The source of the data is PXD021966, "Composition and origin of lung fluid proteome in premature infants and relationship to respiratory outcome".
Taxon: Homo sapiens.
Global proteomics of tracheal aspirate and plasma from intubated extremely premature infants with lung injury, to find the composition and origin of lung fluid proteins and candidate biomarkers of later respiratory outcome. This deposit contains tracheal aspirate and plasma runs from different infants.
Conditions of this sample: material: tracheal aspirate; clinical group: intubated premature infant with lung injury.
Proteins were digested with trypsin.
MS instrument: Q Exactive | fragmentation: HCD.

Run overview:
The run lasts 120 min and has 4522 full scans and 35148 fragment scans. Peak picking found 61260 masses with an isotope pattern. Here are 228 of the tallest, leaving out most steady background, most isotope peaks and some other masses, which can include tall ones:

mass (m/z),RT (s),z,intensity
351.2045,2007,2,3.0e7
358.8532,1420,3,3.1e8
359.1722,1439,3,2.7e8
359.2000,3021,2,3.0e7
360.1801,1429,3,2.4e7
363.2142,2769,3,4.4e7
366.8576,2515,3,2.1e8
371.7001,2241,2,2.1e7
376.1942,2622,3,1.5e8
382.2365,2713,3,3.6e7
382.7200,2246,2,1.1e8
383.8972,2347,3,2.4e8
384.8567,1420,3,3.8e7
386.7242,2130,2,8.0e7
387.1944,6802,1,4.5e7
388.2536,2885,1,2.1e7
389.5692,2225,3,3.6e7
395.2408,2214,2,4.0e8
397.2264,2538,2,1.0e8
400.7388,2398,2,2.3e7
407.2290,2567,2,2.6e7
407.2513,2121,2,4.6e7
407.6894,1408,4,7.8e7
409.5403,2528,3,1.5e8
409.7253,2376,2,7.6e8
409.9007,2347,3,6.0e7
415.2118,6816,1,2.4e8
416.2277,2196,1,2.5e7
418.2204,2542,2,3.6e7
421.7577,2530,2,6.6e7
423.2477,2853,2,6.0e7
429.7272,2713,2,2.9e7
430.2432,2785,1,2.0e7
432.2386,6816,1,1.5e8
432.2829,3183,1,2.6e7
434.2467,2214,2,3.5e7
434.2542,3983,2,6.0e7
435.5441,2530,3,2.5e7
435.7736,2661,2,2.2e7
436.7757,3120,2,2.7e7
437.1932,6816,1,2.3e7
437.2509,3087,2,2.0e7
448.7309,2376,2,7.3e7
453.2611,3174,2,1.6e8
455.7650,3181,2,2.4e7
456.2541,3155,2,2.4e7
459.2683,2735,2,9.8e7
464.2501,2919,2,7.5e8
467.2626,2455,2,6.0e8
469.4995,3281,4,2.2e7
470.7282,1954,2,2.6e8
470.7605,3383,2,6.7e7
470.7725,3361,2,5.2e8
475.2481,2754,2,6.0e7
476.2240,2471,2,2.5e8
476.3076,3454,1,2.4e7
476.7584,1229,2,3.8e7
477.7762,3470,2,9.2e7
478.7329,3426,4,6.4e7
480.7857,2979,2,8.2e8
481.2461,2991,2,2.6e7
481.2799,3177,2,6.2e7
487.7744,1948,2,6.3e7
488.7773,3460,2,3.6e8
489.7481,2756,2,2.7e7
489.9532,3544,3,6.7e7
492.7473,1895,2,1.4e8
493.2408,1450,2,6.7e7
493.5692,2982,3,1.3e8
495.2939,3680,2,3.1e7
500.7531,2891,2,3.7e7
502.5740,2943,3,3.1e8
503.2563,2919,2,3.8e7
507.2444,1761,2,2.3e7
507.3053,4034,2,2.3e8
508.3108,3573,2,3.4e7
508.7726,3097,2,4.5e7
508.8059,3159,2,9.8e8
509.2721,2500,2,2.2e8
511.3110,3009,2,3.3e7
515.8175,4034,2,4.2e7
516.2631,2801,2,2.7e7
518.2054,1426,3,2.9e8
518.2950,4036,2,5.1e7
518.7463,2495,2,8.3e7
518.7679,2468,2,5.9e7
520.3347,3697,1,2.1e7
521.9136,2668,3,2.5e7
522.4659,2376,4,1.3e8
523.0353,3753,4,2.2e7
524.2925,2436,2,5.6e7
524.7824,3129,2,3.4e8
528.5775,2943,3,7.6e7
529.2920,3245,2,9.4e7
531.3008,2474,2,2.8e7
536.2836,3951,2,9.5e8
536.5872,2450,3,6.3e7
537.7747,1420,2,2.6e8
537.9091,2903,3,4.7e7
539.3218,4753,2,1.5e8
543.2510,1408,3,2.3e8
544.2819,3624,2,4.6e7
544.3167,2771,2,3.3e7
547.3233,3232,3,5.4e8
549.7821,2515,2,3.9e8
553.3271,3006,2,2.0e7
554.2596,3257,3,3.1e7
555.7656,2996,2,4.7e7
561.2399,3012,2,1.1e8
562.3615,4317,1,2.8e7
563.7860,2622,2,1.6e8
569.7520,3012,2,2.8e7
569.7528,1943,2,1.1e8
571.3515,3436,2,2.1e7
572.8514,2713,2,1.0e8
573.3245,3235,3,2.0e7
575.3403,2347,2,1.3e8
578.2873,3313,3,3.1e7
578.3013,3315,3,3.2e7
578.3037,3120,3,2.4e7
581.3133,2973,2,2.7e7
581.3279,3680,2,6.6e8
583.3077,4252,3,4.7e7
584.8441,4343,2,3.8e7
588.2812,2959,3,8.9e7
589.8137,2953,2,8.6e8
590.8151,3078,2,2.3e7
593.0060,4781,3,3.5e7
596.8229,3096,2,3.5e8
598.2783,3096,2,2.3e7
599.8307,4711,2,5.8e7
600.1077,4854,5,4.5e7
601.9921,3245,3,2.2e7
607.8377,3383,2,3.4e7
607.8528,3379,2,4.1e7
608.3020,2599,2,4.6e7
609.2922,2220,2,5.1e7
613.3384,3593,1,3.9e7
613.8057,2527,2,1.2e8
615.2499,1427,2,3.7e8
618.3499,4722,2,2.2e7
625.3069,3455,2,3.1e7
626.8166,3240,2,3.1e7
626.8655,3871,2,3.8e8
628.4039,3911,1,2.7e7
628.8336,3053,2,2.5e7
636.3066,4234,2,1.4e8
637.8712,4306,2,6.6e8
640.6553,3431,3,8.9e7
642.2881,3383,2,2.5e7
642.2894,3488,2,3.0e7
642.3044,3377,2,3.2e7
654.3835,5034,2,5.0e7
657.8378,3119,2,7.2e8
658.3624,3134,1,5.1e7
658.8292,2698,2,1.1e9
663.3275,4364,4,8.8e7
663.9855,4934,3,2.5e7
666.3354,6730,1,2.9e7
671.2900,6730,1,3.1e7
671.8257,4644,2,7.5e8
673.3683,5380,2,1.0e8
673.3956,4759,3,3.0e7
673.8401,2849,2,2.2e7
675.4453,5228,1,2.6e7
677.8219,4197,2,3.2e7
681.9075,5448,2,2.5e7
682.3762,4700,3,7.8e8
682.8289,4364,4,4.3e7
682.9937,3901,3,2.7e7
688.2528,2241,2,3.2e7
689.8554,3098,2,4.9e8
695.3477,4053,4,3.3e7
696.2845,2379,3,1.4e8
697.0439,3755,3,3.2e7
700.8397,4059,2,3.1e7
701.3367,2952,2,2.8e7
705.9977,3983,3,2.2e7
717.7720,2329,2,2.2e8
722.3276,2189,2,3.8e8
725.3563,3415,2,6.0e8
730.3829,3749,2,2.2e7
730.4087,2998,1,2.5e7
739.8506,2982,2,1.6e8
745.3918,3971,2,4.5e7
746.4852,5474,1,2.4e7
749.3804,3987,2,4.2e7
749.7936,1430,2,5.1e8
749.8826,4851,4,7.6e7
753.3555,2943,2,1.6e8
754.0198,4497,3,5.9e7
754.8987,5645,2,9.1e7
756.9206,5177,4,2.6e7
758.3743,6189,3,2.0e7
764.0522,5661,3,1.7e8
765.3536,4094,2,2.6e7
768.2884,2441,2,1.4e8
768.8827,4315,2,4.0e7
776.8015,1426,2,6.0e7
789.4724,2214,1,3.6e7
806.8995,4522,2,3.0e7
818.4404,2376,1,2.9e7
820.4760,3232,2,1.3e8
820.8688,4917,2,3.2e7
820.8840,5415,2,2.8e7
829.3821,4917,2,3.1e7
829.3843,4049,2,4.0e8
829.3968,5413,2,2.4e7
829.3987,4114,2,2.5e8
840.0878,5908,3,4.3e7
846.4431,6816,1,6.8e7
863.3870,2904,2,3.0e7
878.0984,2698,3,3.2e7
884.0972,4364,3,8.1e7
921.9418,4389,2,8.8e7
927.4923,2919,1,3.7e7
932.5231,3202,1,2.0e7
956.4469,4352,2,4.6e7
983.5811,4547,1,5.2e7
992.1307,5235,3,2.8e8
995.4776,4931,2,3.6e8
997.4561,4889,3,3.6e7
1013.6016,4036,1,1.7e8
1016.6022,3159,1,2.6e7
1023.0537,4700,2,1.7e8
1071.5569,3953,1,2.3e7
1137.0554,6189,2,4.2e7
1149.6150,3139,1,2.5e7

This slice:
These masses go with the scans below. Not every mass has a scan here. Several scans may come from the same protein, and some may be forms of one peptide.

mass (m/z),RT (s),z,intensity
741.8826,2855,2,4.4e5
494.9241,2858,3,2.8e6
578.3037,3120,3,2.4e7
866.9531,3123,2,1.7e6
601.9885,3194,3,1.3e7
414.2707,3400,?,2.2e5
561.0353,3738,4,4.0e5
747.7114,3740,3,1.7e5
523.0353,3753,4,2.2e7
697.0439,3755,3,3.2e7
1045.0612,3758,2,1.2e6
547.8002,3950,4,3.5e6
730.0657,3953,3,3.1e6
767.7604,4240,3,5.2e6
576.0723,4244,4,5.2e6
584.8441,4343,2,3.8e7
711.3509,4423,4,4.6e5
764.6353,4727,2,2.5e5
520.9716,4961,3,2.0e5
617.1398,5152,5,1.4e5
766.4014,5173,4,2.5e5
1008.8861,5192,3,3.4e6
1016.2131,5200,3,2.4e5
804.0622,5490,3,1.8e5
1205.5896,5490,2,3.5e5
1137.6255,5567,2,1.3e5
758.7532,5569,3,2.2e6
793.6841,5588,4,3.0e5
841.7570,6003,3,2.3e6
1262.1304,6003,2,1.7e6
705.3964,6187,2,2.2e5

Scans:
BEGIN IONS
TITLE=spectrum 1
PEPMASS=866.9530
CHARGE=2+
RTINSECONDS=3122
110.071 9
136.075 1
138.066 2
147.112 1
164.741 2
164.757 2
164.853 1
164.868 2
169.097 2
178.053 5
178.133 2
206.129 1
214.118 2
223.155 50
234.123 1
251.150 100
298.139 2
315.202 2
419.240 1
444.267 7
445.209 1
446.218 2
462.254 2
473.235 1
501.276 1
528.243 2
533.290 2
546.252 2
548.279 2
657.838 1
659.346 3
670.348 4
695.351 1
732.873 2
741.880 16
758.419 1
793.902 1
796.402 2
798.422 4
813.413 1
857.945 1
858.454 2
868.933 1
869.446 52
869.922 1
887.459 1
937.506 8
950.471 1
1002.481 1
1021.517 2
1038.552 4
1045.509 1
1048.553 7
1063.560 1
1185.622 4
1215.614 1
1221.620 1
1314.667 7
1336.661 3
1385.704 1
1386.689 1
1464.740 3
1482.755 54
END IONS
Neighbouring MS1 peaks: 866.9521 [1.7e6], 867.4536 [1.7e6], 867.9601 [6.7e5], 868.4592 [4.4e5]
Sequence: HLPAEFTPAVHASLDK
Reliability: secure
Assignments: 110.071 (Imm-H); 147.112 (y1); 169.097 (internal PA); 223.155 (a2); 251.150 (b2); 298.139 (internal PAE); 419.240 (b4); 445.209 (internal PAEF); 462.254 (y4); 533.290 (y5); 546.252 (internal PAEFT); 548.279 (b5); 657.838 (y12^2+); 670.348 (y6); 695.351 (b6); 732.873 (y14-H2O^2+); 741.880 (y14^2+); 793.902 (b15^2+); 796.402 (b7); 798.422 (y15^2+); 857.945 (parent-H2O^2+); 858.454 (parent-H2O^2+ isotope); 937.506 (y9); 1021.517 (y10-NH3); 1038.552 (y10); 1063.560 (b10); 1185.622 (y11); 1314.667 (y12); 1385.704 (y13); 1464.740 (y14-H2O); 1482.755 (y14)

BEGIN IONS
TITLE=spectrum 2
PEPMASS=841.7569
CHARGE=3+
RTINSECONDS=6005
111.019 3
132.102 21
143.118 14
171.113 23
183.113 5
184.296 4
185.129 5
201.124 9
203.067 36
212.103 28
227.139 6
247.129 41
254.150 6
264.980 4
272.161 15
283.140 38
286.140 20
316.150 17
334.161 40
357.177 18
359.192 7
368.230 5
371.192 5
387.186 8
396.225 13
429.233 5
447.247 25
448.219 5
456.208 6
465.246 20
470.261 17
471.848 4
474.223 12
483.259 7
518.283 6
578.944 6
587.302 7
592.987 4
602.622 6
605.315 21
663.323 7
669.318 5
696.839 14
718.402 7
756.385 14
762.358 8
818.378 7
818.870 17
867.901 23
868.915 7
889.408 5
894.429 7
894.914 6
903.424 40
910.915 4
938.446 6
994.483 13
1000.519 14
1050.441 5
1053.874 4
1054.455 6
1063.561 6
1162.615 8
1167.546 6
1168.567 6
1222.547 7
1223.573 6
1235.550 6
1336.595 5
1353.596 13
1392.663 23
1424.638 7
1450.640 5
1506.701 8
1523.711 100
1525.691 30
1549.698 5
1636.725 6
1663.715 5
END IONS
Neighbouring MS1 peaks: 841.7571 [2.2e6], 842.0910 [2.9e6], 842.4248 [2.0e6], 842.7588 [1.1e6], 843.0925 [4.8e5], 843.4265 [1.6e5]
Sequence: VADALTNAVAHVDDMPNALSALSDL
Reliability: secure
Assignments: 132.102 (y1); 143.118 (a2); 171.113 (b2); 183.113 (internal LS-H2O); 185.129 (internal AL); 201.124 (internal LS); 203.067 (internal SD); 212.103 (internal PN); 247.129 (y2); 254.150 (internal ALS-H2O); 272.161 (internal ALS); 283.140 (internal PNA); 286.140 (b3); 316.150 (y3-H2O); 334.161 (y3); 357.177 (b4); 359.192 (internal SALS); 371.192 (internal ADAL); 387.186 (internal ALSD); 396.225 (internal PNAL); 429.233 (y4-H2O); 447.247 (y4); 470.261 (b5); 483.259 (internal PNALS); 518.283 (y5); 587.302 (y6-H2O); 605.315 (y6); 696.839 (b14^2+); 718.402 (y7); 756.385 (b8); 762.358 (b15^2+); 867.901 (b17^2+); 894.429 (b18-H2O^2+); 894.914 (b18-NH3^2+); 903.424 (b18^2+); 994.483 (b20-H2O^2+); 1000.519 (y10); 1063.561 (b11); 1162.615 (b12); 1168.567 (y23-NH3^2+); 1392.663 (b14); 1506.701 (b15-NH3); 1523.711 (b15)

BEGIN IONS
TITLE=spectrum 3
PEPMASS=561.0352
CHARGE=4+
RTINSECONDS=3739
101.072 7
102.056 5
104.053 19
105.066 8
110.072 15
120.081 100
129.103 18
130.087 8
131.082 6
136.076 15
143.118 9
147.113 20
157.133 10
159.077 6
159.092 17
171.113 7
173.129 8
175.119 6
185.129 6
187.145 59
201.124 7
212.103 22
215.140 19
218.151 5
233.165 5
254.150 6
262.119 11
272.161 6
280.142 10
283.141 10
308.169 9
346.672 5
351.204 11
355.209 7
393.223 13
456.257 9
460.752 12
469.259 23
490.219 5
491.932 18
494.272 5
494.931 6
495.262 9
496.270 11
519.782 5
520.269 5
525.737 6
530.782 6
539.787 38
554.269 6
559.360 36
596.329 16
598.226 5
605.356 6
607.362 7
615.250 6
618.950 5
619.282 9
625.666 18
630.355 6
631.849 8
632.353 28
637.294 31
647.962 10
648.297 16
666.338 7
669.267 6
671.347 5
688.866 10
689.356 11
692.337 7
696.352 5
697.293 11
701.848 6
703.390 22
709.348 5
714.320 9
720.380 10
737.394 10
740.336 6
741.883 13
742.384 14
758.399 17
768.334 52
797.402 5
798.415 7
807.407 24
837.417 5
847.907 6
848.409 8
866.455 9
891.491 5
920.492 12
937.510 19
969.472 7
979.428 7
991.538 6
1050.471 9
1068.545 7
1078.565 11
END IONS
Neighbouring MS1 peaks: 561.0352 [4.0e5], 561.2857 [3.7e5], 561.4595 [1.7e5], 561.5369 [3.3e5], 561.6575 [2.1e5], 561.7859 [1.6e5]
Sequence: VAHVDDMPNALSALSDLHAHK
Reliability: secure
Assignments: 104.053 (Imm-M); 110.072 (Imm-H); 129.103 (y1-H2O); 130.087 (y1-NH3); 143.118 (a2); 147.113 (y1); 171.113 (b2); 254.150 (internal ALS-H2O); 272.161 (internal ALS); 283.141 (internal PNA); 308.169 (b3); 355.209 (y3); 460.752 (y8^2+); 490.219 (b9^2+); 491.932 (y14^3+); 496.270 (y9^2+); 525.737 (b10^2+); 530.782 (y10-H2O^2+); 539.787 (y10^2+); 596.329 (y11^2+); 605.356 (y5); 619.282 (b6-H2O); 631.849 (y12^2+); 637.294 (b6); 688.866 (y13^2+); 709.348 (b14-NH3^2+); 720.380 (y6); 737.394 (y14^2+); 740.336 (a7); 768.334 (b7); 807.407 (y7); 920.492 (y8); 979.428 (b9); 991.538 (y9); 1050.471 (b10); 1078.565 (y10)

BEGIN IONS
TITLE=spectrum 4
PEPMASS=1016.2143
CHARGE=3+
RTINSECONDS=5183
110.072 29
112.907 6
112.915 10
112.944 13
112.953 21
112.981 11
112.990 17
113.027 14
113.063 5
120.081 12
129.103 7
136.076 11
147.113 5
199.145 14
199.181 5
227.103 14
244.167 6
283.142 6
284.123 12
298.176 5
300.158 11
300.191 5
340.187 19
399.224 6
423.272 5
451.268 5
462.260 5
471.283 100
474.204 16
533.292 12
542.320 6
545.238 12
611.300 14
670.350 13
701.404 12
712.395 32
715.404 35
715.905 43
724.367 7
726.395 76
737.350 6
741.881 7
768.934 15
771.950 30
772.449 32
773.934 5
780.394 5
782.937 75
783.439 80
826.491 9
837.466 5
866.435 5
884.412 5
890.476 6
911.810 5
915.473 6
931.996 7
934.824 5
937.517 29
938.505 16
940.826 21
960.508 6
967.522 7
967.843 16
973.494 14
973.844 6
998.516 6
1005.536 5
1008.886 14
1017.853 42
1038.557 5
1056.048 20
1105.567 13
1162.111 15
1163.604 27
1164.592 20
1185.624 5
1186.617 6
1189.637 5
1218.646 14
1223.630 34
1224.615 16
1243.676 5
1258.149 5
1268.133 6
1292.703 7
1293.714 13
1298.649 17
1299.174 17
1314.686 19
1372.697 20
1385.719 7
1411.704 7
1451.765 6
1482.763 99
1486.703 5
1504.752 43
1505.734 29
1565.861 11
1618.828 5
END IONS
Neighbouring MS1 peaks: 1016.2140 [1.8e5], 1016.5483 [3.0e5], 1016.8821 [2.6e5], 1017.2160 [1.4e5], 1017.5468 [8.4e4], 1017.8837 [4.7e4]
Sequence: unidentified

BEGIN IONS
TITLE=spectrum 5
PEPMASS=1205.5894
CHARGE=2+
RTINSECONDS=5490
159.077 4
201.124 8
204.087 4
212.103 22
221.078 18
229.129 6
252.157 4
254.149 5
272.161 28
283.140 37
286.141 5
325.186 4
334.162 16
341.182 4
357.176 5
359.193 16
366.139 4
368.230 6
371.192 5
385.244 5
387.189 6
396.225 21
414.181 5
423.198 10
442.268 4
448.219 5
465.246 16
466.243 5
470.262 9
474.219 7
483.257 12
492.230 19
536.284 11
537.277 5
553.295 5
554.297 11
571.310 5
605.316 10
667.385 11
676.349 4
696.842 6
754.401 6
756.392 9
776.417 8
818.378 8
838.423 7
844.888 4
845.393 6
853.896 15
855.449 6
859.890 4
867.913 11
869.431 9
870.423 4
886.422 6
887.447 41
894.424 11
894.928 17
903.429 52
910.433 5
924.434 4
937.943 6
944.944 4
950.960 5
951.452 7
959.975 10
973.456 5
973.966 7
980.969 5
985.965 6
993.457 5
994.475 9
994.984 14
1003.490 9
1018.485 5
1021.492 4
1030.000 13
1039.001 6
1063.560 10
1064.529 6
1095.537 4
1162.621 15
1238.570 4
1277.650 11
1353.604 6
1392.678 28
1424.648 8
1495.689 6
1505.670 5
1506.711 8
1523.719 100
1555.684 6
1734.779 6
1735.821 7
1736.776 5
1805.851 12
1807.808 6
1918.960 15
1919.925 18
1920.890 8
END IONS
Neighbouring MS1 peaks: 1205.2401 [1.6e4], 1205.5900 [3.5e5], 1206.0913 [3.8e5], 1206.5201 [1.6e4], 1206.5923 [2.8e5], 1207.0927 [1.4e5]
Relative to scan 2, the neutral mass is about 113.08 Da lighter. Recurring here: that scan's b8, b11, b12, b14, b14^2+, b15, b17^2+ and b18^2+. Shifted by that mass: that scan's y3 to 221.078 (y2 here), y4 to 334.162 (y3 here), y6 to 492.230 (y5 here), y7 to 605.316 (y6 here), y10 to 887.447 (y9 here).
Sequence: VADALTNAVAHVDDMPNALSALSD
Reliability: secure
Assignments: 159.077 (internal SA); 201.124 (internal LS); 212.103 (internal PN); 221.078 (y2); 254.149 (internal ALS-H2O); 272.161 (internal ALS); 283.140 (internal PNA); 286.141 (b3); 334.162 (y3); 357.176 (b4); 359.193 (internal SALS); 371.192 (internal ADAL); 385.244 (internal LSAL); 387.189 (y4-H2O); 396.225 (internal PNAL); 414.181 (internal MPNA); 423.198 (internal AHVD); 442.268 (a5); 470.262 (b5); 474.219 (y5-H2O); 483.257 (internal PNALS); 492.230 (y5); 553.295 (b6-H2O); 554.297 (internal PNALSA); 571.310 (b6); 605.316 (y6); 676.349 (y7); 696.842 (b14^2+); 756.392 (b8); 838.423 (b9-NH3); 855.449 (b9); 867.913 (b17^2+); 869.431 (y9-H2O); 870.423 (y9-NH3); 887.447 (y9); 894.424 (b18-H2O^2+); 894.928 (b18-NH3^2+); 903.429 (b18^2+); 950.960 (b19-H2O^2+); 951.452 (b19-NH3^2+); 959.975 (b19^2+); 994.475 (b20-H2O^2+); 994.984 (b20-NH3^2+); 1003.490 (b20^2+); 1018.485 (y10); 1030.000 (b21-H2O^2+); 1039.001 (b21^2+); 1063.560 (b11); 1095.537 (b22^2+); 1162.621 (b12); 1277.650 (b13); 1392.678 (b14); 1506.711 (b15-NH3); 1523.719 (b15); 1805.851 (b18); 1918.960 (b19)

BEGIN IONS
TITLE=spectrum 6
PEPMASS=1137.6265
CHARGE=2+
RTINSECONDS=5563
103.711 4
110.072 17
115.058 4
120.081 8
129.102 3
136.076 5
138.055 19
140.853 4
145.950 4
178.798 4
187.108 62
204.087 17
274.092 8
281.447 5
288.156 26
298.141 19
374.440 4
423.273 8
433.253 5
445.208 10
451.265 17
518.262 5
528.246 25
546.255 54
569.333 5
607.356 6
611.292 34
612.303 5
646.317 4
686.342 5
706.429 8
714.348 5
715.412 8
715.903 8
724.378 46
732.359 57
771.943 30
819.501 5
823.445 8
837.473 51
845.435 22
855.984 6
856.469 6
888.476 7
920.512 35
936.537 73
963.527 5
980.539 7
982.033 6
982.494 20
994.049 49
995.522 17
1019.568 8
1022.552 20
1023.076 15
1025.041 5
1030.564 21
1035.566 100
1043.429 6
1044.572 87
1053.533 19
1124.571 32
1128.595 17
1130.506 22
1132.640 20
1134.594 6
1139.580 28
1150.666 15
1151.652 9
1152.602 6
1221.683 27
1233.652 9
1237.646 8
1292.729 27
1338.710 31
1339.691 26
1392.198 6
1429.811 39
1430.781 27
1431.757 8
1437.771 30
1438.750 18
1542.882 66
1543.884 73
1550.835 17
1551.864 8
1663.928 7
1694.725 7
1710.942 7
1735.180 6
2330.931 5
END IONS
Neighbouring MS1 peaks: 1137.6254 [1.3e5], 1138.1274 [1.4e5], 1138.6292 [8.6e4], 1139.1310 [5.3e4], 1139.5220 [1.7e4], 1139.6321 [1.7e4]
Sequence: LLSHC[Carbamidomethyl]LLVTLAAHLPAEFTPA
Reliability: secure
Assignments: 110.072 (Imm-H); 120.081 (Imm-F); 187.108 (y2); 288.156 (y3); 298.141 (internal PAE); 423.273 (a4); 433.253 (b4-H2O); 445.208 (internal PAEF); 451.265 (b4); 518.262 (y10-H2O^2+); 546.255 (y5-H2O); 611.292 (b5); 714.348 (y7-H2O); 715.412 (b13^2+); 724.378 (b6); 732.359 (y7); 771.943 (b14^2+); 837.473 (b7); 845.435 (y8); 855.984 (b16^2+); 920.512 (b17^2+); 936.537 (b8); 982.494 (y9); 994.049 (b18^2+); 1019.568 (b9-H2O); 1035.566 (b19-H2O^2+); 1044.572 (b19^2+); 1053.533 (y10); 1124.571 (y11); 1128.595 (parent-H2O^2+); 1132.640 (b10-H2O); 1150.666 (b10); 1221.683 (b11); 1237.646 (y12); 1292.729 (b12); 1338.710 (y13); 1429.811 (b13); 1437.771 (y14); 1542.882 (b14); 1543.884 (b14 isotope); 1550.835 (y15); 1663.928 (y16); 1710.942 (b16)

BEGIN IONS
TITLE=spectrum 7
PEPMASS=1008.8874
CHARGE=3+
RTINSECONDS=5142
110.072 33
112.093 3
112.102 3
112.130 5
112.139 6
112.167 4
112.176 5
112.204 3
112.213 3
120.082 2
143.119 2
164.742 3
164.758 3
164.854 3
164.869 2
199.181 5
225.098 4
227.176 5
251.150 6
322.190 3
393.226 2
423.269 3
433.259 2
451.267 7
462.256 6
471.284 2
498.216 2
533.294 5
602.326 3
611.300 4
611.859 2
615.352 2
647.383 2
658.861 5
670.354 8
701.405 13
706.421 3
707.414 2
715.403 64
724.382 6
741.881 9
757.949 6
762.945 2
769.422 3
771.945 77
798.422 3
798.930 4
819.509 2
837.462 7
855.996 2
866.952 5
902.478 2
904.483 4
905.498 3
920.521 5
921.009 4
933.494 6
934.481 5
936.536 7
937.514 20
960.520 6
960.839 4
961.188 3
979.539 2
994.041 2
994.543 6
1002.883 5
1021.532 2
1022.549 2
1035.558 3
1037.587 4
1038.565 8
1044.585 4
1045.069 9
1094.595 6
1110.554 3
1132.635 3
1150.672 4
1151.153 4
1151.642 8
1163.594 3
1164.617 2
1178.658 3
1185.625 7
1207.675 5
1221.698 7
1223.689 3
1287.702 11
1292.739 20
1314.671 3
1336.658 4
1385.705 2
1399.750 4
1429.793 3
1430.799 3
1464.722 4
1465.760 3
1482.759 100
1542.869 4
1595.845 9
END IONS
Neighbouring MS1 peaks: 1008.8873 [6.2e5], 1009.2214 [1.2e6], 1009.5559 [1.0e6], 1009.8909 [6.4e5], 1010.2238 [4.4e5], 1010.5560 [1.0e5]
Relative to scan 6, the neutral mass is about 750.40 Da heavier. The peaks in common include scan 6's b13, b13^2+, b14, b14^2+, b16^2+, b17^2+, b18^2+ and b19^2+. Shifted by that mass: that scan's y2 to 937.514 (y9 here), y3 to 1038.565 (y10 here), y7 to 1482.759 (y14 here), y8 to 1595.845 (y15 here).
Sequence: LLSHC[Carbamidomethyl]LLVTLAAHLPAEFTPAVHASLDK
Reliability: secure
Assignments: 110.072 (Imm-H); 120.082 (Imm-F); 199.181 (a2); 225.098 (internal SH); 227.176 (b2); 251.150 (internal HL); 322.190 (internal AHL); 393.226 (internal LAAH); 423.269 (a4); 433.259 (b4-H2O); 451.267 (b4); 462.256 (y4); 498.216 (internal LSHC[Carbamidomethyl]); 533.294 (y5); 611.300 (b5); 670.354 (y6); 715.403 (b13^2+); 724.382 (b6); 741.881 (y14^2+); 762.945 (b14-H2O^2+); 769.422 (y7); 771.945 (b14^2+); 798.422 (y15^2+); 798.930 (y15^2+ isotope); 837.462 (b7); 855.996 (b16^2+); 866.952 (y16^2+); 902.478 (y17^2+); 904.483 (y25^3+); 920.521 (b17^2+); 933.494 (y26^3+); 936.536 (b8); 937.514 (y9); 994.041 (b18^2+); 994.543 (y19^2+); 1002.883 (parent-H2O^3+); 1021.532 (y10-NH3); 1035.558 (b19-H2O^2+); 1037.587 (b9); 1038.565 (y10); 1044.585 (b19^2+); 1045.069 (y20^2+); 1094.595 (y21^2+); 1132.635 (b10-H2O); 1150.672 (b10); 1151.153 (y22^2+); 1185.625 (y11); 1207.675 (y23^2+); 1221.698 (b11); 1287.702 (y24^2+); 1292.739 (b12); 1314.671 (y12); 1385.705 (y13); 1399.750 (y26^2+); 1429.793 (b13); 1430.799 (b13 isotope); 1464.722 (y14-H2O); 1465.760 (y14-NH3); 1482.759 (y14); 1542.869 (b14); 1595.845 (y15)

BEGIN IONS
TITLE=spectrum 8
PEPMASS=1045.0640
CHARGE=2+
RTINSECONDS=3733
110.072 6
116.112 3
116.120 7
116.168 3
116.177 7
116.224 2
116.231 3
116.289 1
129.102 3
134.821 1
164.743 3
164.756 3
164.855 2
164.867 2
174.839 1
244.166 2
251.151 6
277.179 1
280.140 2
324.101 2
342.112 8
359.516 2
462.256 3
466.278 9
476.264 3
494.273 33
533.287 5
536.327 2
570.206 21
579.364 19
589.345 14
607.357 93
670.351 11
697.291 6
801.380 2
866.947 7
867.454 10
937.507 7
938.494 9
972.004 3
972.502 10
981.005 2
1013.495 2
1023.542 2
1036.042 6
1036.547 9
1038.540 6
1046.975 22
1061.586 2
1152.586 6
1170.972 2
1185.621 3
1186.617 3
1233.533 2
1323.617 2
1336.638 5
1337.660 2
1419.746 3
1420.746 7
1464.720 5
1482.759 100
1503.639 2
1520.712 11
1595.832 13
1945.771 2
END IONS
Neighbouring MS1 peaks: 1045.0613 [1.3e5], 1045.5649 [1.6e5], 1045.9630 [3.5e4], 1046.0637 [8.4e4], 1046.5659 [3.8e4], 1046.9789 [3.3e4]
Compared with scan 1, this peptide measures about 356.22 Da heavier. Shared peaks include scan 1's y4, y5, y6, y9, y10, y11 and y14. Moved by the same mass, divided by the ion's charge: that scan's b2 to 607.357 (b6 here), b15^2+ to 972.004 (b19^2+ here).
Sequence: TLAAHLPAEFTPAVHASLDK
Reliability: secure
Assignments: 110.072 (Imm-H); 129.102 (y1-H2O); 251.151 (internal HL); 280.140 (internal AAH); 462.256 (y4); 466.278 (a5); 476.264 (b5-H2O); 494.273 (b5); 533.287 (y5); 589.345 (b6-H2O); 607.357 (b6); 670.351 (y6); 866.947 (y16^2+); 867.454 (y16^2+ isotope); 937.507 (y9); 972.004 (b19^2+); 1036.042 (parent-H2O^2+); 1036.547 (parent-NH3^2+); 1038.540 (y10); 1152.586 (b11); 1185.621 (y11); 1186.617 (y11 isotope); 1419.746 (b14); 1464.720 (y14-H2O); 1482.759 (y14); 1595.832 (y15)

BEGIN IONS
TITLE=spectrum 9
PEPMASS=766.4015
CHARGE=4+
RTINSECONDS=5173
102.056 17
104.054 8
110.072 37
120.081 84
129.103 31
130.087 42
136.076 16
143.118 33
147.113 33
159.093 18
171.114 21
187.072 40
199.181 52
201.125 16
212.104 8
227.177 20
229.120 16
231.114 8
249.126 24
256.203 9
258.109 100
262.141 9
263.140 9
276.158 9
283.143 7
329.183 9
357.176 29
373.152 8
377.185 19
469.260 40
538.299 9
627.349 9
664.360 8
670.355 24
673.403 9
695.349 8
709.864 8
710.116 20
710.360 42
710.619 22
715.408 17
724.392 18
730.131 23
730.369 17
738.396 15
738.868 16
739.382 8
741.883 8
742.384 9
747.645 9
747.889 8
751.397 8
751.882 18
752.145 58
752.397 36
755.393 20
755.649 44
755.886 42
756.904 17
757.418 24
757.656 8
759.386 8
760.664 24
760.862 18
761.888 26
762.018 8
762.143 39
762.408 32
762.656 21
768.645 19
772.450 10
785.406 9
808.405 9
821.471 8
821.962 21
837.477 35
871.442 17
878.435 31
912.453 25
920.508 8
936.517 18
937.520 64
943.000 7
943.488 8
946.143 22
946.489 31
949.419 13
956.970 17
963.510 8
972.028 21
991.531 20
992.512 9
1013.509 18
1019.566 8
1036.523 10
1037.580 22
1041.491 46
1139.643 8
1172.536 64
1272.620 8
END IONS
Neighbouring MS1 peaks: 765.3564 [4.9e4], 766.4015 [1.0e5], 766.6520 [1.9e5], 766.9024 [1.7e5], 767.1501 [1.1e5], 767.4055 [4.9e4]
Sequence: LLSHC[Carbamidomethyl]LLVTLAAHLPAEFTPAVHASLDK with a calcium ion in place of two protons (+37.947 Da); the site is not settled
Reliability: uncertain
Assignments: 110.072 (Imm-H); 120.081 (Imm-F); 129.103 (y1-H2O); 130.087 (y1-NH3); 147.113 (y1); 199.181 (a2); 227.177 (b2); 262.141 (y2); 469.260 (y9^2+); 670.355 (y6); 709.864 (y26^4+); 710.116 (y26^4+ isotope); 710.360 (y26^4+ 2nd isotope); 715.408 (b13^2+); 724.392 (b6); 751.397 (y7-H2O); 752.397 (y7-NH3); 760.862 (y14^2+); 761.888 (parent-H2O^4+); 762.143 (parent-NH3^4+); 808.405 (y15-H2O^2+); 837.477 (b7); 871.442 (y24^3+); 912.453 (y17-H2O^2+); 937.520 (y9); 946.143 (y26^3+); 956.970 (y18^2+); 1013.509 (y19^2+); 1019.566 (b9-H2O); 1037.580 (b9)

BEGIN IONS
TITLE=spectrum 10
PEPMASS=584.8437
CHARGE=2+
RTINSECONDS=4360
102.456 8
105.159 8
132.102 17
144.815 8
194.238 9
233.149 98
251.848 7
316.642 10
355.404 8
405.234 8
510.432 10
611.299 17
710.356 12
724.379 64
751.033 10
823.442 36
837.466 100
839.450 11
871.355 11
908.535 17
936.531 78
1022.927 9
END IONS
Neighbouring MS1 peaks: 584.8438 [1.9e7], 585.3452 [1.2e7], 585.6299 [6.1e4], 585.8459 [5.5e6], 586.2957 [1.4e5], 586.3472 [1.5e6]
Compared with scan 6, this peptide measures about 1105.57 Da lighter. The peaks in common include scan 6's b5, b6, b7 and b8. Moved by the same mass: scan 6's y13 to 233.149 (y2 here).
Sequence: LLSHC[Carbamidomethyl]LLVTL
Reliability: secure
Assignments: 132.102 (y1); 233.149 (y2); 611.299 (b5); 724.379 (b6); 837.466 (b7); 908.535 (a8); 936.531 (b8)

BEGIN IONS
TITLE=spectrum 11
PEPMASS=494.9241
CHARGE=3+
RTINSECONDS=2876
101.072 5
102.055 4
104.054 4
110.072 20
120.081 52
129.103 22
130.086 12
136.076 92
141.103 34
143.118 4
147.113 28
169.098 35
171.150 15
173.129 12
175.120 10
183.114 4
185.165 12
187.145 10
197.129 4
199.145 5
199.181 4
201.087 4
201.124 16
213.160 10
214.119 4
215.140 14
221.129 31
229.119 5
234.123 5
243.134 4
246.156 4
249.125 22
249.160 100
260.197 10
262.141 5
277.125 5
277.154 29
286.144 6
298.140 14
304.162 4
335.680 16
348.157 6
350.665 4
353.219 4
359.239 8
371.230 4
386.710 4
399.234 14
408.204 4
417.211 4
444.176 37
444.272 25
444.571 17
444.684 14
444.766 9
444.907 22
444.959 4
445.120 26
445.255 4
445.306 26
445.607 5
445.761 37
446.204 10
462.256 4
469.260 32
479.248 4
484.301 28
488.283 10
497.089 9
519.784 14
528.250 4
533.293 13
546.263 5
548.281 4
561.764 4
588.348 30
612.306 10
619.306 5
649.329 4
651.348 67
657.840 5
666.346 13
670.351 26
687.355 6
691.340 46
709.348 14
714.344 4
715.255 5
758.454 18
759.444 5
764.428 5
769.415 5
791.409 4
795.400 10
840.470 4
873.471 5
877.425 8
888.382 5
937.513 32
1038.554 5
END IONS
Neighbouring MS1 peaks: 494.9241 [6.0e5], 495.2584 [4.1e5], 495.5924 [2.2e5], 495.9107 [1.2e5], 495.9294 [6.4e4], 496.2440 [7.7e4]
Against scan 1, this peptide measures about 250.14 Da lighter. The peaks in common include scan 1's y1, y4, y5, y6, y9, y10 and y12^2+. Shifted by that mass: that scan's b4 to 169.098 (b2 here), b5 to 298.140 (b3 here), b7 to 546.263 (b5 here).
Sequence: PAEFTPAVHASLDK
Reliability: secure
Assignments: 102.055 (Imm-E); 110.072 (Imm-H); 120.081 (Imm-F); 129.103 (y1-H2O); 130.086 (y1-NH3); 141.103 (a2); 147.113 (y1); 169.098 (b2); 262.141 (y2); 298.140 (b3); 335.680 (y6^2+); 348.157 (internal AEF); 462.256 (y4); 469.260 (y9^2+); 519.784 (y10^2+); 528.250 (b5-H2O); 533.293 (y5); 546.263 (b5); 649.329 (y12-NH3^2+); 657.840 (y12^2+); 670.351 (y6); 714.344 (b7); 769.415 (y7); 795.400 (b8-H2O); 840.470 (y8); 937.513 (y9); 1038.554 (y10)

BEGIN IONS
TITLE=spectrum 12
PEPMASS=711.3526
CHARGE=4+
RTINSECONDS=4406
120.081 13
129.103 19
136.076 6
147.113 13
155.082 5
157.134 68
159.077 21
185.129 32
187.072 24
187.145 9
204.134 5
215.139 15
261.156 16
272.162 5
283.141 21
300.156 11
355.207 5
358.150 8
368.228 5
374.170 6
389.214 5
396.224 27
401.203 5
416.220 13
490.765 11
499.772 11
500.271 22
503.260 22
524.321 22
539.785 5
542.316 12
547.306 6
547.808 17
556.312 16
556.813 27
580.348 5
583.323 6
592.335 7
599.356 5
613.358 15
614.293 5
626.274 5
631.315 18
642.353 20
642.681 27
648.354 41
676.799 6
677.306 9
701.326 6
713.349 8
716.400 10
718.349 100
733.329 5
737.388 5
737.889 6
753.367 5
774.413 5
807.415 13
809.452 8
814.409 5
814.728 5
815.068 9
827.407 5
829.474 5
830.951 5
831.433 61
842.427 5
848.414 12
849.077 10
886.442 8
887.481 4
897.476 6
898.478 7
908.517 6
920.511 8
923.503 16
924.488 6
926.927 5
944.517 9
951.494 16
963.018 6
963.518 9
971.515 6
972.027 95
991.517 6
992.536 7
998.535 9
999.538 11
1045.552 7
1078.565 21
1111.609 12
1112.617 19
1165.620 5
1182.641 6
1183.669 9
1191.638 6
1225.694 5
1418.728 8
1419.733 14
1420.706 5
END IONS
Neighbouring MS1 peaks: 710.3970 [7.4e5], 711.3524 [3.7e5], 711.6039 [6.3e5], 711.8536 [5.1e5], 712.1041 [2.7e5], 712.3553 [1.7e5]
Against scan 3, this peptide measures about 601.27 Da heavier. Shared peaks include scan 3's y1, y3, y7, y8, y9, y10, y10^2+ and y14^2+.
Sequence: DALTNAVAHVDDM[Oxidation]PNALSALSDLHAHK
Reliability: favoured
Close rivals: DALTNAVAH[Oxidation]VDDMPNALSALSDLHAHK - outside chance
Assignments under the best match: 129.103 (y1-H2O); 147.113 (y1); 159.077 (a2); 187.072 (b2); 272.162 (a3); 300.156 (b3); 355.207 (y3); 401.203 (b4); 539.785 (y10^2+); 676.799 (b13-NH3^2+); 677.306 (b13-NH3^2+ isotope); 737.388 (y14^2+); 737.889 (y14^2+ isotope); 807.415 (y7); 814.728 (y23^3+); 815.068 (y23^3+ isotope); 848.414 (y24^3+); 920.511 (y8); 991.517 (y9); 1078.565 (y10); 1191.638 (y11)

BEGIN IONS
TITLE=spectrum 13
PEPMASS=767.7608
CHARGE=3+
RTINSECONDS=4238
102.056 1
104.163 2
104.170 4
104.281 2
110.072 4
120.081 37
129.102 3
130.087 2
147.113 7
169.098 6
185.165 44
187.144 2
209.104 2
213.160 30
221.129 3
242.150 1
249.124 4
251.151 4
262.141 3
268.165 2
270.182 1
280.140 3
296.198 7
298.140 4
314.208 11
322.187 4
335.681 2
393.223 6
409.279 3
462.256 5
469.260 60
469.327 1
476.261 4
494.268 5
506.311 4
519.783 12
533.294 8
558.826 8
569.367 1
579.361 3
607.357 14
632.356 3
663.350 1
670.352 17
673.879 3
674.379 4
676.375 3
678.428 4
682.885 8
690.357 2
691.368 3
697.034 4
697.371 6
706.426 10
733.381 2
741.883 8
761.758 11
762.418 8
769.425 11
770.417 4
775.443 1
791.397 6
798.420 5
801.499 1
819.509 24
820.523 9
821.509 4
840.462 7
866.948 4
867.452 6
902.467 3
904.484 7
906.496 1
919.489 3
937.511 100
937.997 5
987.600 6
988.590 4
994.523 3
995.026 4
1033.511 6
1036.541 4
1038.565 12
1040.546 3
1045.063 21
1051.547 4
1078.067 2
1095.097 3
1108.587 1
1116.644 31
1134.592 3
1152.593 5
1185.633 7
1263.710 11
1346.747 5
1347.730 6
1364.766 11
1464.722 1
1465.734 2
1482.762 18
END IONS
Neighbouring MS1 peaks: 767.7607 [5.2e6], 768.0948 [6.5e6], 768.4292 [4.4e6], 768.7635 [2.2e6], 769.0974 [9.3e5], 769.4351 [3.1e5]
Relative to scan 8, the neutral mass is about 212.15 Da heavier. The peaks in common include that scan's y4, y5, y6, y9, y11, y14 and y16^2+. Moved by the same mass: scan 8's b5 to 706.426 (b7 here), b6 to 819.509 (b8 here).
Sequence: LVTLAAHLPAEFTPAVHASLDK
Reliability: secure
Assignments: 102.056 (Imm-E); 110.072 (Imm-H); 120.081 (Imm-F); 129.102 (y1-H2O); 130.087 (y1-NH3); 147.113 (y1); 169.098 (internal PA); 185.165 (a2); 209.104 (internal AH); 213.160 (b2); 221.129 (internal FT-CO); 249.124 (internal FT); 251.151 (internal HL); 262.141 (y2); 268.165 (internal PAV); 280.140 (internal AAH); 296.198 (b3-H2O); 298.140 (internal PAE); 314.208 (b3); 322.187 (internal AHL); 335.681 (y6^2+); 393.223 (internal LAAH); 409.279 (b4-H2O); 462.256 (y4); 469.260 (y9^2+); 476.261 (internal PAVHA); 519.783 (y10^2+); 533.294 (y5); 558.826 (b11^2+); 569.367 (b6); 632.356 (b12^2+); 670.352 (y6); 673.879 (b13-H2O^2+); 674.379 (b13-H2O^2+ isotope); 678.428 (a7); 682.885 (b13^2+); 706.426 (b7); 741.883 (y14^2+); 761.758 (parent-H2O^3+); 769.425 (y7); 798.420 (y15^2+); 801.499 (b8-H2O); 819.509 (b8); 840.462 (y8); 866.948 (y16^2+); 867.452 (y16^2+ isotope); 902.467 (y17^2+); 937.511 (y9); 937.997 (y18^2+); 987.600 (b10); 1036.541 (y20-NH3^2+); 1038.565 (y10); 1045.063 (y20^2+); 1116.644 (b11); 1185.633 (y11); 1263.710 (b12); 1346.747 (b13-H2O); 1364.766 (b13); 1465.734 (y14-NH3); 1482.762 (y14)

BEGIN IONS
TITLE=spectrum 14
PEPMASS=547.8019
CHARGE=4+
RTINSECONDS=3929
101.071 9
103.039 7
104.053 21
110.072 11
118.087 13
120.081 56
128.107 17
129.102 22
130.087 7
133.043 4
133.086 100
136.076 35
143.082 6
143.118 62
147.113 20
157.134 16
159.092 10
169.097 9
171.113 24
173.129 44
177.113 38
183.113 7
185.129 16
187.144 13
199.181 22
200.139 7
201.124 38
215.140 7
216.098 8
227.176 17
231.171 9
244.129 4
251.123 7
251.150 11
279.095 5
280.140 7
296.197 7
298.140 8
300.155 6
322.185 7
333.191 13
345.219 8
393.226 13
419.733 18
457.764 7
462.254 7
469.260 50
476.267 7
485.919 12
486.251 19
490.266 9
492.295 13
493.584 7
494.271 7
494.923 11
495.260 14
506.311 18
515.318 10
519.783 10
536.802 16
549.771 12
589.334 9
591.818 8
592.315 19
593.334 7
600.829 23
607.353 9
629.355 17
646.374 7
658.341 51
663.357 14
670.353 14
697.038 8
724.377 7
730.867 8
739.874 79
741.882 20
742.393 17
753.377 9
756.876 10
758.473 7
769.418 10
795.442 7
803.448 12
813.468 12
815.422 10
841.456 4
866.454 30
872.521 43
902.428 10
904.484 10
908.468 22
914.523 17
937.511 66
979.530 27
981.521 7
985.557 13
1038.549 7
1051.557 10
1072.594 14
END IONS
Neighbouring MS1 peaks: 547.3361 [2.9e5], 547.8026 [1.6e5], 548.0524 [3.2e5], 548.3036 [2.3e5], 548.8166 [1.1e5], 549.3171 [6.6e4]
Against scan 8, the neutral mass is about 99.07 Da heavier. Recurring here: scan 8's y4, y6, y9 and y10. Moved by the same mass: that scan's b5 to 593.334 (b6 here).
Sequence: VTLAAHLPAEFTPAVHASLDK
Reliability: secure
Assignments: 110.072 (Imm-H); 120.081 (Imm-F); 129.102 (y1-H2O); 130.087 (y1-NH3); 147.113 (y1); 173.129 (a2); 183.113 (b2-H2O); 201.124 (b2); 244.129 (y2-H2O); 280.140 (internal AAH); 296.197 (b3-H2O); 298.140 (internal PAE); 322.185 (internal AHL); 393.226 (internal LAAH); 462.254 (y4); 469.260 (y9^2+); 494.923 (y14^3+); 495.260 (y14^3+ isotope); 519.783 (y10^2+); 593.334 (b6); 663.357 (y19^3+); 670.353 (y6); 697.038 (y20^3+); 741.882 (y14^2+); 769.418 (y7); 937.511 (y9); 985.557 (b10-H2O); 1038.549 (y10)

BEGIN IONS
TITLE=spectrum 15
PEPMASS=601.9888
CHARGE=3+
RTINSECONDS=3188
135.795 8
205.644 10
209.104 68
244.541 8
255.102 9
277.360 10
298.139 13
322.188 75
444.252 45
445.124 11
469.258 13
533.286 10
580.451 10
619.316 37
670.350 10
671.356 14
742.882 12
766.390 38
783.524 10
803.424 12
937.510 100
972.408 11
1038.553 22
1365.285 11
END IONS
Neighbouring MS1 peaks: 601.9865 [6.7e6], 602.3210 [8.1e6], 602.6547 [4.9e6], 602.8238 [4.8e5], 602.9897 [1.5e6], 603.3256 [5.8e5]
Compared with scan 1, the neutral mass is about 71.05 Da heavier. The peaks in common include that scan's y5, y6, y9 and y10. Shifted by that mass: that scan's b6 to 766.390 (b7 here).
Sequence: AHLPAEFTPAVHASLDK
Reliability: probable
Assignments: 209.104 (b2); 298.139 (internal PAE); 322.188 (b3); 444.252 (y4-H2O); 469.258 (y9^2+); 533.286 (y5); 619.316 (b6); 670.350 (y6); 766.390 (b7); 937.510 (y9); 1038.553 (y10)

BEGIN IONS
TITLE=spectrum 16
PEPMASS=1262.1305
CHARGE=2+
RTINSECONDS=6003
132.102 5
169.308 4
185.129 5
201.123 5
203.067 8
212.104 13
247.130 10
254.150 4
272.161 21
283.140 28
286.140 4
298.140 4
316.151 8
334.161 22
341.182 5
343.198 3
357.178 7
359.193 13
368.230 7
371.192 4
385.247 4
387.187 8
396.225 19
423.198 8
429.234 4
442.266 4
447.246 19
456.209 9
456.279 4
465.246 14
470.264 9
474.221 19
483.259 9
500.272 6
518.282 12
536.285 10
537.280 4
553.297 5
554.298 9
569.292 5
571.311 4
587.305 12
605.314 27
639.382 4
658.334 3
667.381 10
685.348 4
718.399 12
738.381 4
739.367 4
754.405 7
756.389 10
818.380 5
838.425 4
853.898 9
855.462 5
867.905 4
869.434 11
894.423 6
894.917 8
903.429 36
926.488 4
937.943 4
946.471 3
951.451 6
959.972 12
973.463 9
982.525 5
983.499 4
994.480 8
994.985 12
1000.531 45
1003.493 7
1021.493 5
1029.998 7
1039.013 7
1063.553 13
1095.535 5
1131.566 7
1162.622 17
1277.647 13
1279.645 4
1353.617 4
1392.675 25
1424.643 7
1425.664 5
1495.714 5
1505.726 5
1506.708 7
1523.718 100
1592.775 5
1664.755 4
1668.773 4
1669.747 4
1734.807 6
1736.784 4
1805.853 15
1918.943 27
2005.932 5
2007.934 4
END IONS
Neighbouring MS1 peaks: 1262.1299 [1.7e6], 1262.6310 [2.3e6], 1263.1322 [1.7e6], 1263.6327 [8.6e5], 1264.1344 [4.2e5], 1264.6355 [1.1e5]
The same neutral mass as scan 2, at another charge and at about the same time. Shared peaks include scan 2's y1, y2, y3, y4, y5, y6, y7 and y10.
Sequence: VADALTNAVAHVDDMPNALSALSDL
Reliability: secure
Assignments: 132.102 (y1); 185.129 (internal AL); 201.123 (internal LS); 203.067 (internal SD); 212.104 (internal PN); 247.130 (y2); 254.150 (internal ALS-H2O); 272.161 (internal ALS); 283.140 (internal PNA); 286.140 (b3); 316.151 (y3-H2O); 334.161 (y3); 343.198 (internal ALSA); 357.178 (b4); 359.193 (internal SALS); 371.192 (internal ADAL); 385.247 (internal LSAL); 387.187 (internal ALSD); 396.225 (internal PNAL); 423.198 (internal AHVD); 429.234 (y4-H2O); 442.266 (a5); 447.246 (y4); 470.264 (b5); 483.259 (internal PNALS); 500.272 (y5-H2O); 518.282 (y5); 553.297 (b6-H2O); 554.298 (internal PNALSA); 571.311 (b6); 587.305 (y6-H2O); 605.314 (y6); 685.348 (b7); 718.399 (y7); 738.381 (b8-H2O); 739.367 (b8-NH3); 756.389 (b8); 838.425 (b9-NH3); 855.462 (b9); 867.905 (b17^2+); 894.423 (b18-H2O^2+); 894.917 (b18-NH3^2+); 903.429 (b18^2+); 926.488 (b10); 951.451 (b19-NH3^2+); 959.972 (b19^2+); 982.525 (y10-H2O); 983.499 (y10-NH3); 994.480 (b20-H2O^2+); 994.985 (b20-H2O^2+ isotope); 1000.531 (y10); 1003.493 (b20^2+); 1029.998 (b21-H2O^2+); 1039.013 (b21^2+); 1063.553 (b11); 1095.535 (b22^2+); 1131.566 (y11); 1162.622 (b12); 1277.647 (b13); 1392.675 (b14); 1495.714 (a15); 1506.708 (b15-NH3); 1523.718 (b15); 1668.773 (y16); 1734.807 (b17); 1805.853 (b18); 1918.943 (b19)

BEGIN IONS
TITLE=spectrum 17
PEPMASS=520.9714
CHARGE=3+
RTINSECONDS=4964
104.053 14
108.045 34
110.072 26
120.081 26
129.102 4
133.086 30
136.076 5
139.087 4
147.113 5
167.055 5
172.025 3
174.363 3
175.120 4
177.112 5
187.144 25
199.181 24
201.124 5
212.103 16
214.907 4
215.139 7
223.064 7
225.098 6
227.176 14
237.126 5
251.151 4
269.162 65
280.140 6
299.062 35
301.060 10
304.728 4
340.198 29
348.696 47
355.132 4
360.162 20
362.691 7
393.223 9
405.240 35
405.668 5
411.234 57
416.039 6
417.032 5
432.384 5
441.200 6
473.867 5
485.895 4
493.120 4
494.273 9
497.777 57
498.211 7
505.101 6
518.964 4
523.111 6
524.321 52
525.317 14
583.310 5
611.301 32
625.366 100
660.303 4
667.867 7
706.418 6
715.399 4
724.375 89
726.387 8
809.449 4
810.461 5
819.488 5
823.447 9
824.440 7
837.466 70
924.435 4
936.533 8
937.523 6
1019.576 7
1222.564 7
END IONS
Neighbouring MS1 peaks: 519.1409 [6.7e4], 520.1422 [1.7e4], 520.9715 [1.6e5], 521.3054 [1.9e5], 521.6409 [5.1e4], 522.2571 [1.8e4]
Relative to scan 10, this peptide measures about 392.22 Da heavier. The peaks in common include that scan's b5, b6, b7 and b8. Moved by the same mass: that scan's y1 to 524.321 (y5 here), y2 to 625.366 (y6 here).
Sequence: LLSHC[Carbamidomethyl]LLVTLAAHL
Reliability: secure
Assignments: 110.072 (Imm-H); 187.144 (internal TL-CO); 199.181 (a2); 201.124 (internal LS); 215.139 (internal TL); 225.098 (internal SH); 227.176 (b2); 251.151 (y2-H2O); 269.162 (y2); 280.140 (internal AAH); 340.198 (y3); 362.691 (b6^2+); 393.223 (y4-H2O); 411.234 (y4); 498.211 (internal LSHC[Carbamidomethyl]); 524.321 (y5); 611.301 (b5); 625.366 (y6); 667.867 (y12^2+); 706.418 (y7-H2O); 715.399 (b13^2+); 724.375 (b6); 837.466 (b7); 936.533 (b8); 1019.576 (b9-H2O)

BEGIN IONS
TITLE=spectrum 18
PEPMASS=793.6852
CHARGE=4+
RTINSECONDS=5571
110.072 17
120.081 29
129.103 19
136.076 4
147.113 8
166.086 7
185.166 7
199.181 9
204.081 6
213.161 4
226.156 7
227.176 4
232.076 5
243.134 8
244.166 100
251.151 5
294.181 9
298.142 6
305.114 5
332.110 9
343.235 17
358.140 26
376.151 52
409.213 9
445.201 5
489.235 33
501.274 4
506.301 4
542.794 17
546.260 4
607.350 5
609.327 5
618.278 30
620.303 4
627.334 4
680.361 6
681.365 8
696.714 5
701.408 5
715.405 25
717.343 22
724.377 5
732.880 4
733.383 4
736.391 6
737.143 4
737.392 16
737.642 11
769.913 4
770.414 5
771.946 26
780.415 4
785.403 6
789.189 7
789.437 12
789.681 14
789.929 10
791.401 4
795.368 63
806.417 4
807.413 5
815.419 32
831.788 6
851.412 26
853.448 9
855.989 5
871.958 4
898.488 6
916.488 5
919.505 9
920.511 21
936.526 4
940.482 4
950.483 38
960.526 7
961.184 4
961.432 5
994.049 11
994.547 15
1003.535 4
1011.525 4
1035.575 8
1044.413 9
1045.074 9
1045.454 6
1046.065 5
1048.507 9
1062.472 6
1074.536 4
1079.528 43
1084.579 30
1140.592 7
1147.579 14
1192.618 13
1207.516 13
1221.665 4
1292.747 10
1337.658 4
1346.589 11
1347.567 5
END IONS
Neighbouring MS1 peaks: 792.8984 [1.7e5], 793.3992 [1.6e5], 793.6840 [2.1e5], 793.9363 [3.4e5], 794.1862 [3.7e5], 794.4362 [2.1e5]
Relative to scan 7, the neutral mass is about 147.07 Da heavier. Recurring here: scan 7's b6, b8, b12, b13^2+, b14^2+, b16^2+, b17^2+ and b18^2+. Moved by the same mass, divided by the ion's charge: scan 7's y4 to 609.327 (y5 here), y5 to 680.361 (y6 here), y7 to 916.488 (y8 here), y9 to 1084.579 (y10 here), y14^2+ to 815.419 (y15^2+ here).
Sequence: LLSHC[Carbamidomethyl]LLVTLAAHLPAEFTPAVHASLDKF
Reliability: secure
Assignments: 110.072 (Imm-H); 120.081 (Imm-F); 166.086 (y1); 199.181 (a2); 227.176 (b2); 294.181 (y2); 298.142 (internal PAE); 409.213 (y3); 542.794 (y10^2+); 546.260 (internal PAEFT); 609.327 (y5); 627.334 (y17^3+); 680.361 (y6); 696.714 (b19^3+); 715.405 (b13^2+); 724.377 (b6); 737.143 (y27^4+); 771.946 (b14^2+); 789.189 (parent-H2O^4+); 789.437 (parent-H2O^4+ isotope); 789.681 (parent-H2O^4+ 2nd isotope); 789.929 (parent-H2O^4+ 3rd isotope); 806.417 (y15-H2O^2+); 815.419 (y15^2+); 855.989 (b16^2+); 871.958 (y16^2+); 898.488 (y8-H2O); 916.488 (y8); 920.511 (b17^2+); 936.526 (b8); 940.482 (y17^2+); 994.049 (b18^2+); 994.547 (b18^2+ isotope); 1011.525 (y19^2+); 1035.575 (b19-H2O^2+); 1084.579 (y10); 1292.747 (b12)

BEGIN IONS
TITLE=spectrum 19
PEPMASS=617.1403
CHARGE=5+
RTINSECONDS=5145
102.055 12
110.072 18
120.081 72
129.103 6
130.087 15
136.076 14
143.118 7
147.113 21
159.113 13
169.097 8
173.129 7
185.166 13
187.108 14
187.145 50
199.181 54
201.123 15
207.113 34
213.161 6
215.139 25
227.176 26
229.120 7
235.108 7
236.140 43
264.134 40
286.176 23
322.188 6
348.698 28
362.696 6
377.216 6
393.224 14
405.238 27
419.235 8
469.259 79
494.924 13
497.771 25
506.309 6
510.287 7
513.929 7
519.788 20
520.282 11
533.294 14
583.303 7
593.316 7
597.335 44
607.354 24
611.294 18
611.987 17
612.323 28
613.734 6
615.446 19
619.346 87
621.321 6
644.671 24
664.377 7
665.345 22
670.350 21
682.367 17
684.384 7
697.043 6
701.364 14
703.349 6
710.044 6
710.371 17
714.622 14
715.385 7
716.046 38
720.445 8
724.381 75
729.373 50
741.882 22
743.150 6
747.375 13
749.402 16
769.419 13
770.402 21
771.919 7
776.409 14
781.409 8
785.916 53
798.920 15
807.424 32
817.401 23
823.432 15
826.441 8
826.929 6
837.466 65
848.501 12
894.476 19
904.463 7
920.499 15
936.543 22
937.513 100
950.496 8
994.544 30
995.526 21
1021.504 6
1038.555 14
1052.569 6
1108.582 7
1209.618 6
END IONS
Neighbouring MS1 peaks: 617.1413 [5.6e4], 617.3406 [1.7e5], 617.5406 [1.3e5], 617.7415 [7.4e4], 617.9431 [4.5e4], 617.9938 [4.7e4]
Sequence: LLSHC[Carbamidomethyl]LLVTLAAH[Carbamidomethyl]LPAEFTPAVHASLDK
Reliability: uncertain
Close rivals: LLSHC[Carbamidomethyl]LLVTLAAHLPAE[Carbamidomethyl]FTPAVHASLDK - outside chance
Assignments under the best match: 102.055 (Imm-E); 110.072 (Imm-H); 120.081 (Imm-F); 129.103 (y1-H2O); 130.087 (y1-NH3); 147.113 (y1); 169.097 (internal PA); 173.129 (internal LS-CO); 185.166 (internal LV-CO); 187.145 (internal TL-CO); 199.181 (a2); 201.123 (internal LS); 213.161 (internal LV); 215.139 (internal TL); 227.176 (b2); 229.120 (internal LD); 286.176 (internal TLA); 362.696 (b6^2+); 419.235 (b7^2+); 469.259 (y9^2+); 494.924 (y14^3+); 510.287 (b9-H2O^2+); 519.788 (y10^2+); 533.294 (y5); 583.303 (a5); 593.316 (y11^2+); 611.294 (b5); 613.734 (parent-NH3^5+); 644.671 (y18^3+); 670.350 (y6); 682.367 (y19^3+); 716.046 (y20^3+); 724.381 (b6); 741.882 (y14^2+); 769.419 (y7); 823.432 (y8-NH3); 837.466 (b7); 936.543 (b8); 937.513 (y9); 1038.555 (y10)

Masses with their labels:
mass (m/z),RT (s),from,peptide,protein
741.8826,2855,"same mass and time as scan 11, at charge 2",PAEFTPAVHASLDK,HBA1 (or a close relative)
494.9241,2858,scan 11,PAEFTPAVHASLDK,HBA1 (or a close relative)
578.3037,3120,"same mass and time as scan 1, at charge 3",HLPAEFTPAVHASLDK,HBA1 (or a close relative)
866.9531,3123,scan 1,HLPAEFTPAVHASLDK,HBA1 (or a close relative)
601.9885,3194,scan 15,AHLPAEFTPAVHASLDK,HBA1 (or a close relative)
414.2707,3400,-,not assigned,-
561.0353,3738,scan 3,VAHVDDMPNALSALSDLHAHK,HBA1 (or a close relative)
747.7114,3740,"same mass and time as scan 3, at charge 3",VAHVDDMPNALSALSDLHAHK,HBA1 (or a close relative)
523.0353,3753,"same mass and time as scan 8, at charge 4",TLAAHLPAEFTPAVHASLDK,HBA1 (or a close relative)
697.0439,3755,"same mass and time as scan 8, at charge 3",TLAAHLPAEFTPAVHASLDK,HBA1 (or a close relative)
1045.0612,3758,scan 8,TLAAHLPAEFTPAVHASLDK,HBA1 (or a close relative)
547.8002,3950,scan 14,VTLAAHLPAEFTPAVHASLDK,HBA1 (or a close relative)
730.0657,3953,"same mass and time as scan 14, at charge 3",VTLAAHLPAEFTPAVHASLDK,HBA1 (or a close relative)
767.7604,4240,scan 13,LVTLAAHLPAEFTPAVHASLDK,HBA1 (or a close relative)
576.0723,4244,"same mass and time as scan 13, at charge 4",LVTLAAHLPAEFTPAVHASLDK,HBA1 (or a close relative)
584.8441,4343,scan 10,LLSHC[Carbamidomethyl]LLVTL,HBA1 (or a close relative)
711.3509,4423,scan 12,DALTNAVAHVDDM[Oxidation]PNALSALSDLHAHK (site uncertain),HBA1 (or a close relative)
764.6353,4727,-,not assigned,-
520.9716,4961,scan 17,LLSHC[Carbamidomethyl]LLVTLAAHL,HBA1 (or a close relative)
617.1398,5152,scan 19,LLSHC[Carbamidomethyl]LLVTLAAH[Carbamidomethyl]LPAEFTPAVHASLDK (only a guess),"HBA1 (or a close relative), if the peptide is right"
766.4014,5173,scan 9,"LLSHC[Carbamidomethyl]LLVTLAAHLPAEFTPAVHASLDK, carrying a calcium ion in place of two protons (+37.947 Da) at an undetermined site (only a guess)","HBA1 (or a close relative), if the peptide is right"
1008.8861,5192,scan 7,LLSHC[Carbamidomethyl]LLVTLAAHLPAEFTPAVHASLDK,HBA1 (or a close relative)
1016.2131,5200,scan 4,not assigned,-
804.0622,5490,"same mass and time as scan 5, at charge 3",VADALTNAVAHVDDMPNALSALSD,HBA1 (or a close relative)
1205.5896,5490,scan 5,VADALTNAVAHVDDMPNALSALSD,HBA1 (or a close relative)
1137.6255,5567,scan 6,LLSHC[Carbamidomethyl]LLVTLAAHLPAEFTPA,HBA1 (or a close relative)
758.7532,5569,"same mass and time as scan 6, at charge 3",LLSHC[Carbamidomethyl]LLVTLAAHLPAEFTPA,HBA1 (or a close relative)
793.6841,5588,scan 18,LLSHC[Carbamidomethyl]LLVTLAAHLPAEFTPAVHASLDKF,HBA1 (or a close relative)
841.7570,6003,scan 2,VADALTNAVAHVDDMPNALSALSDL,HBA1 (or a close relative)
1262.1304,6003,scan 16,VADALTNAVAHVDDMPNALSALSDL,HBA1 (or a close relative)
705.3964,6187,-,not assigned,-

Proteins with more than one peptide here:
- Scans 1, 2, 3, 5, 6, 7, 8, 10, 11, 12, 13, 14, 15, 16, 17 and 18: 15 peptides of Hemoglobin subunit alpha (HBA1, P69905). These scans cover residues 63-91 and 101-129 of its 142 residues. 1 of the peptides could also come from a close relative. Scans 9 and 19 may belong here too.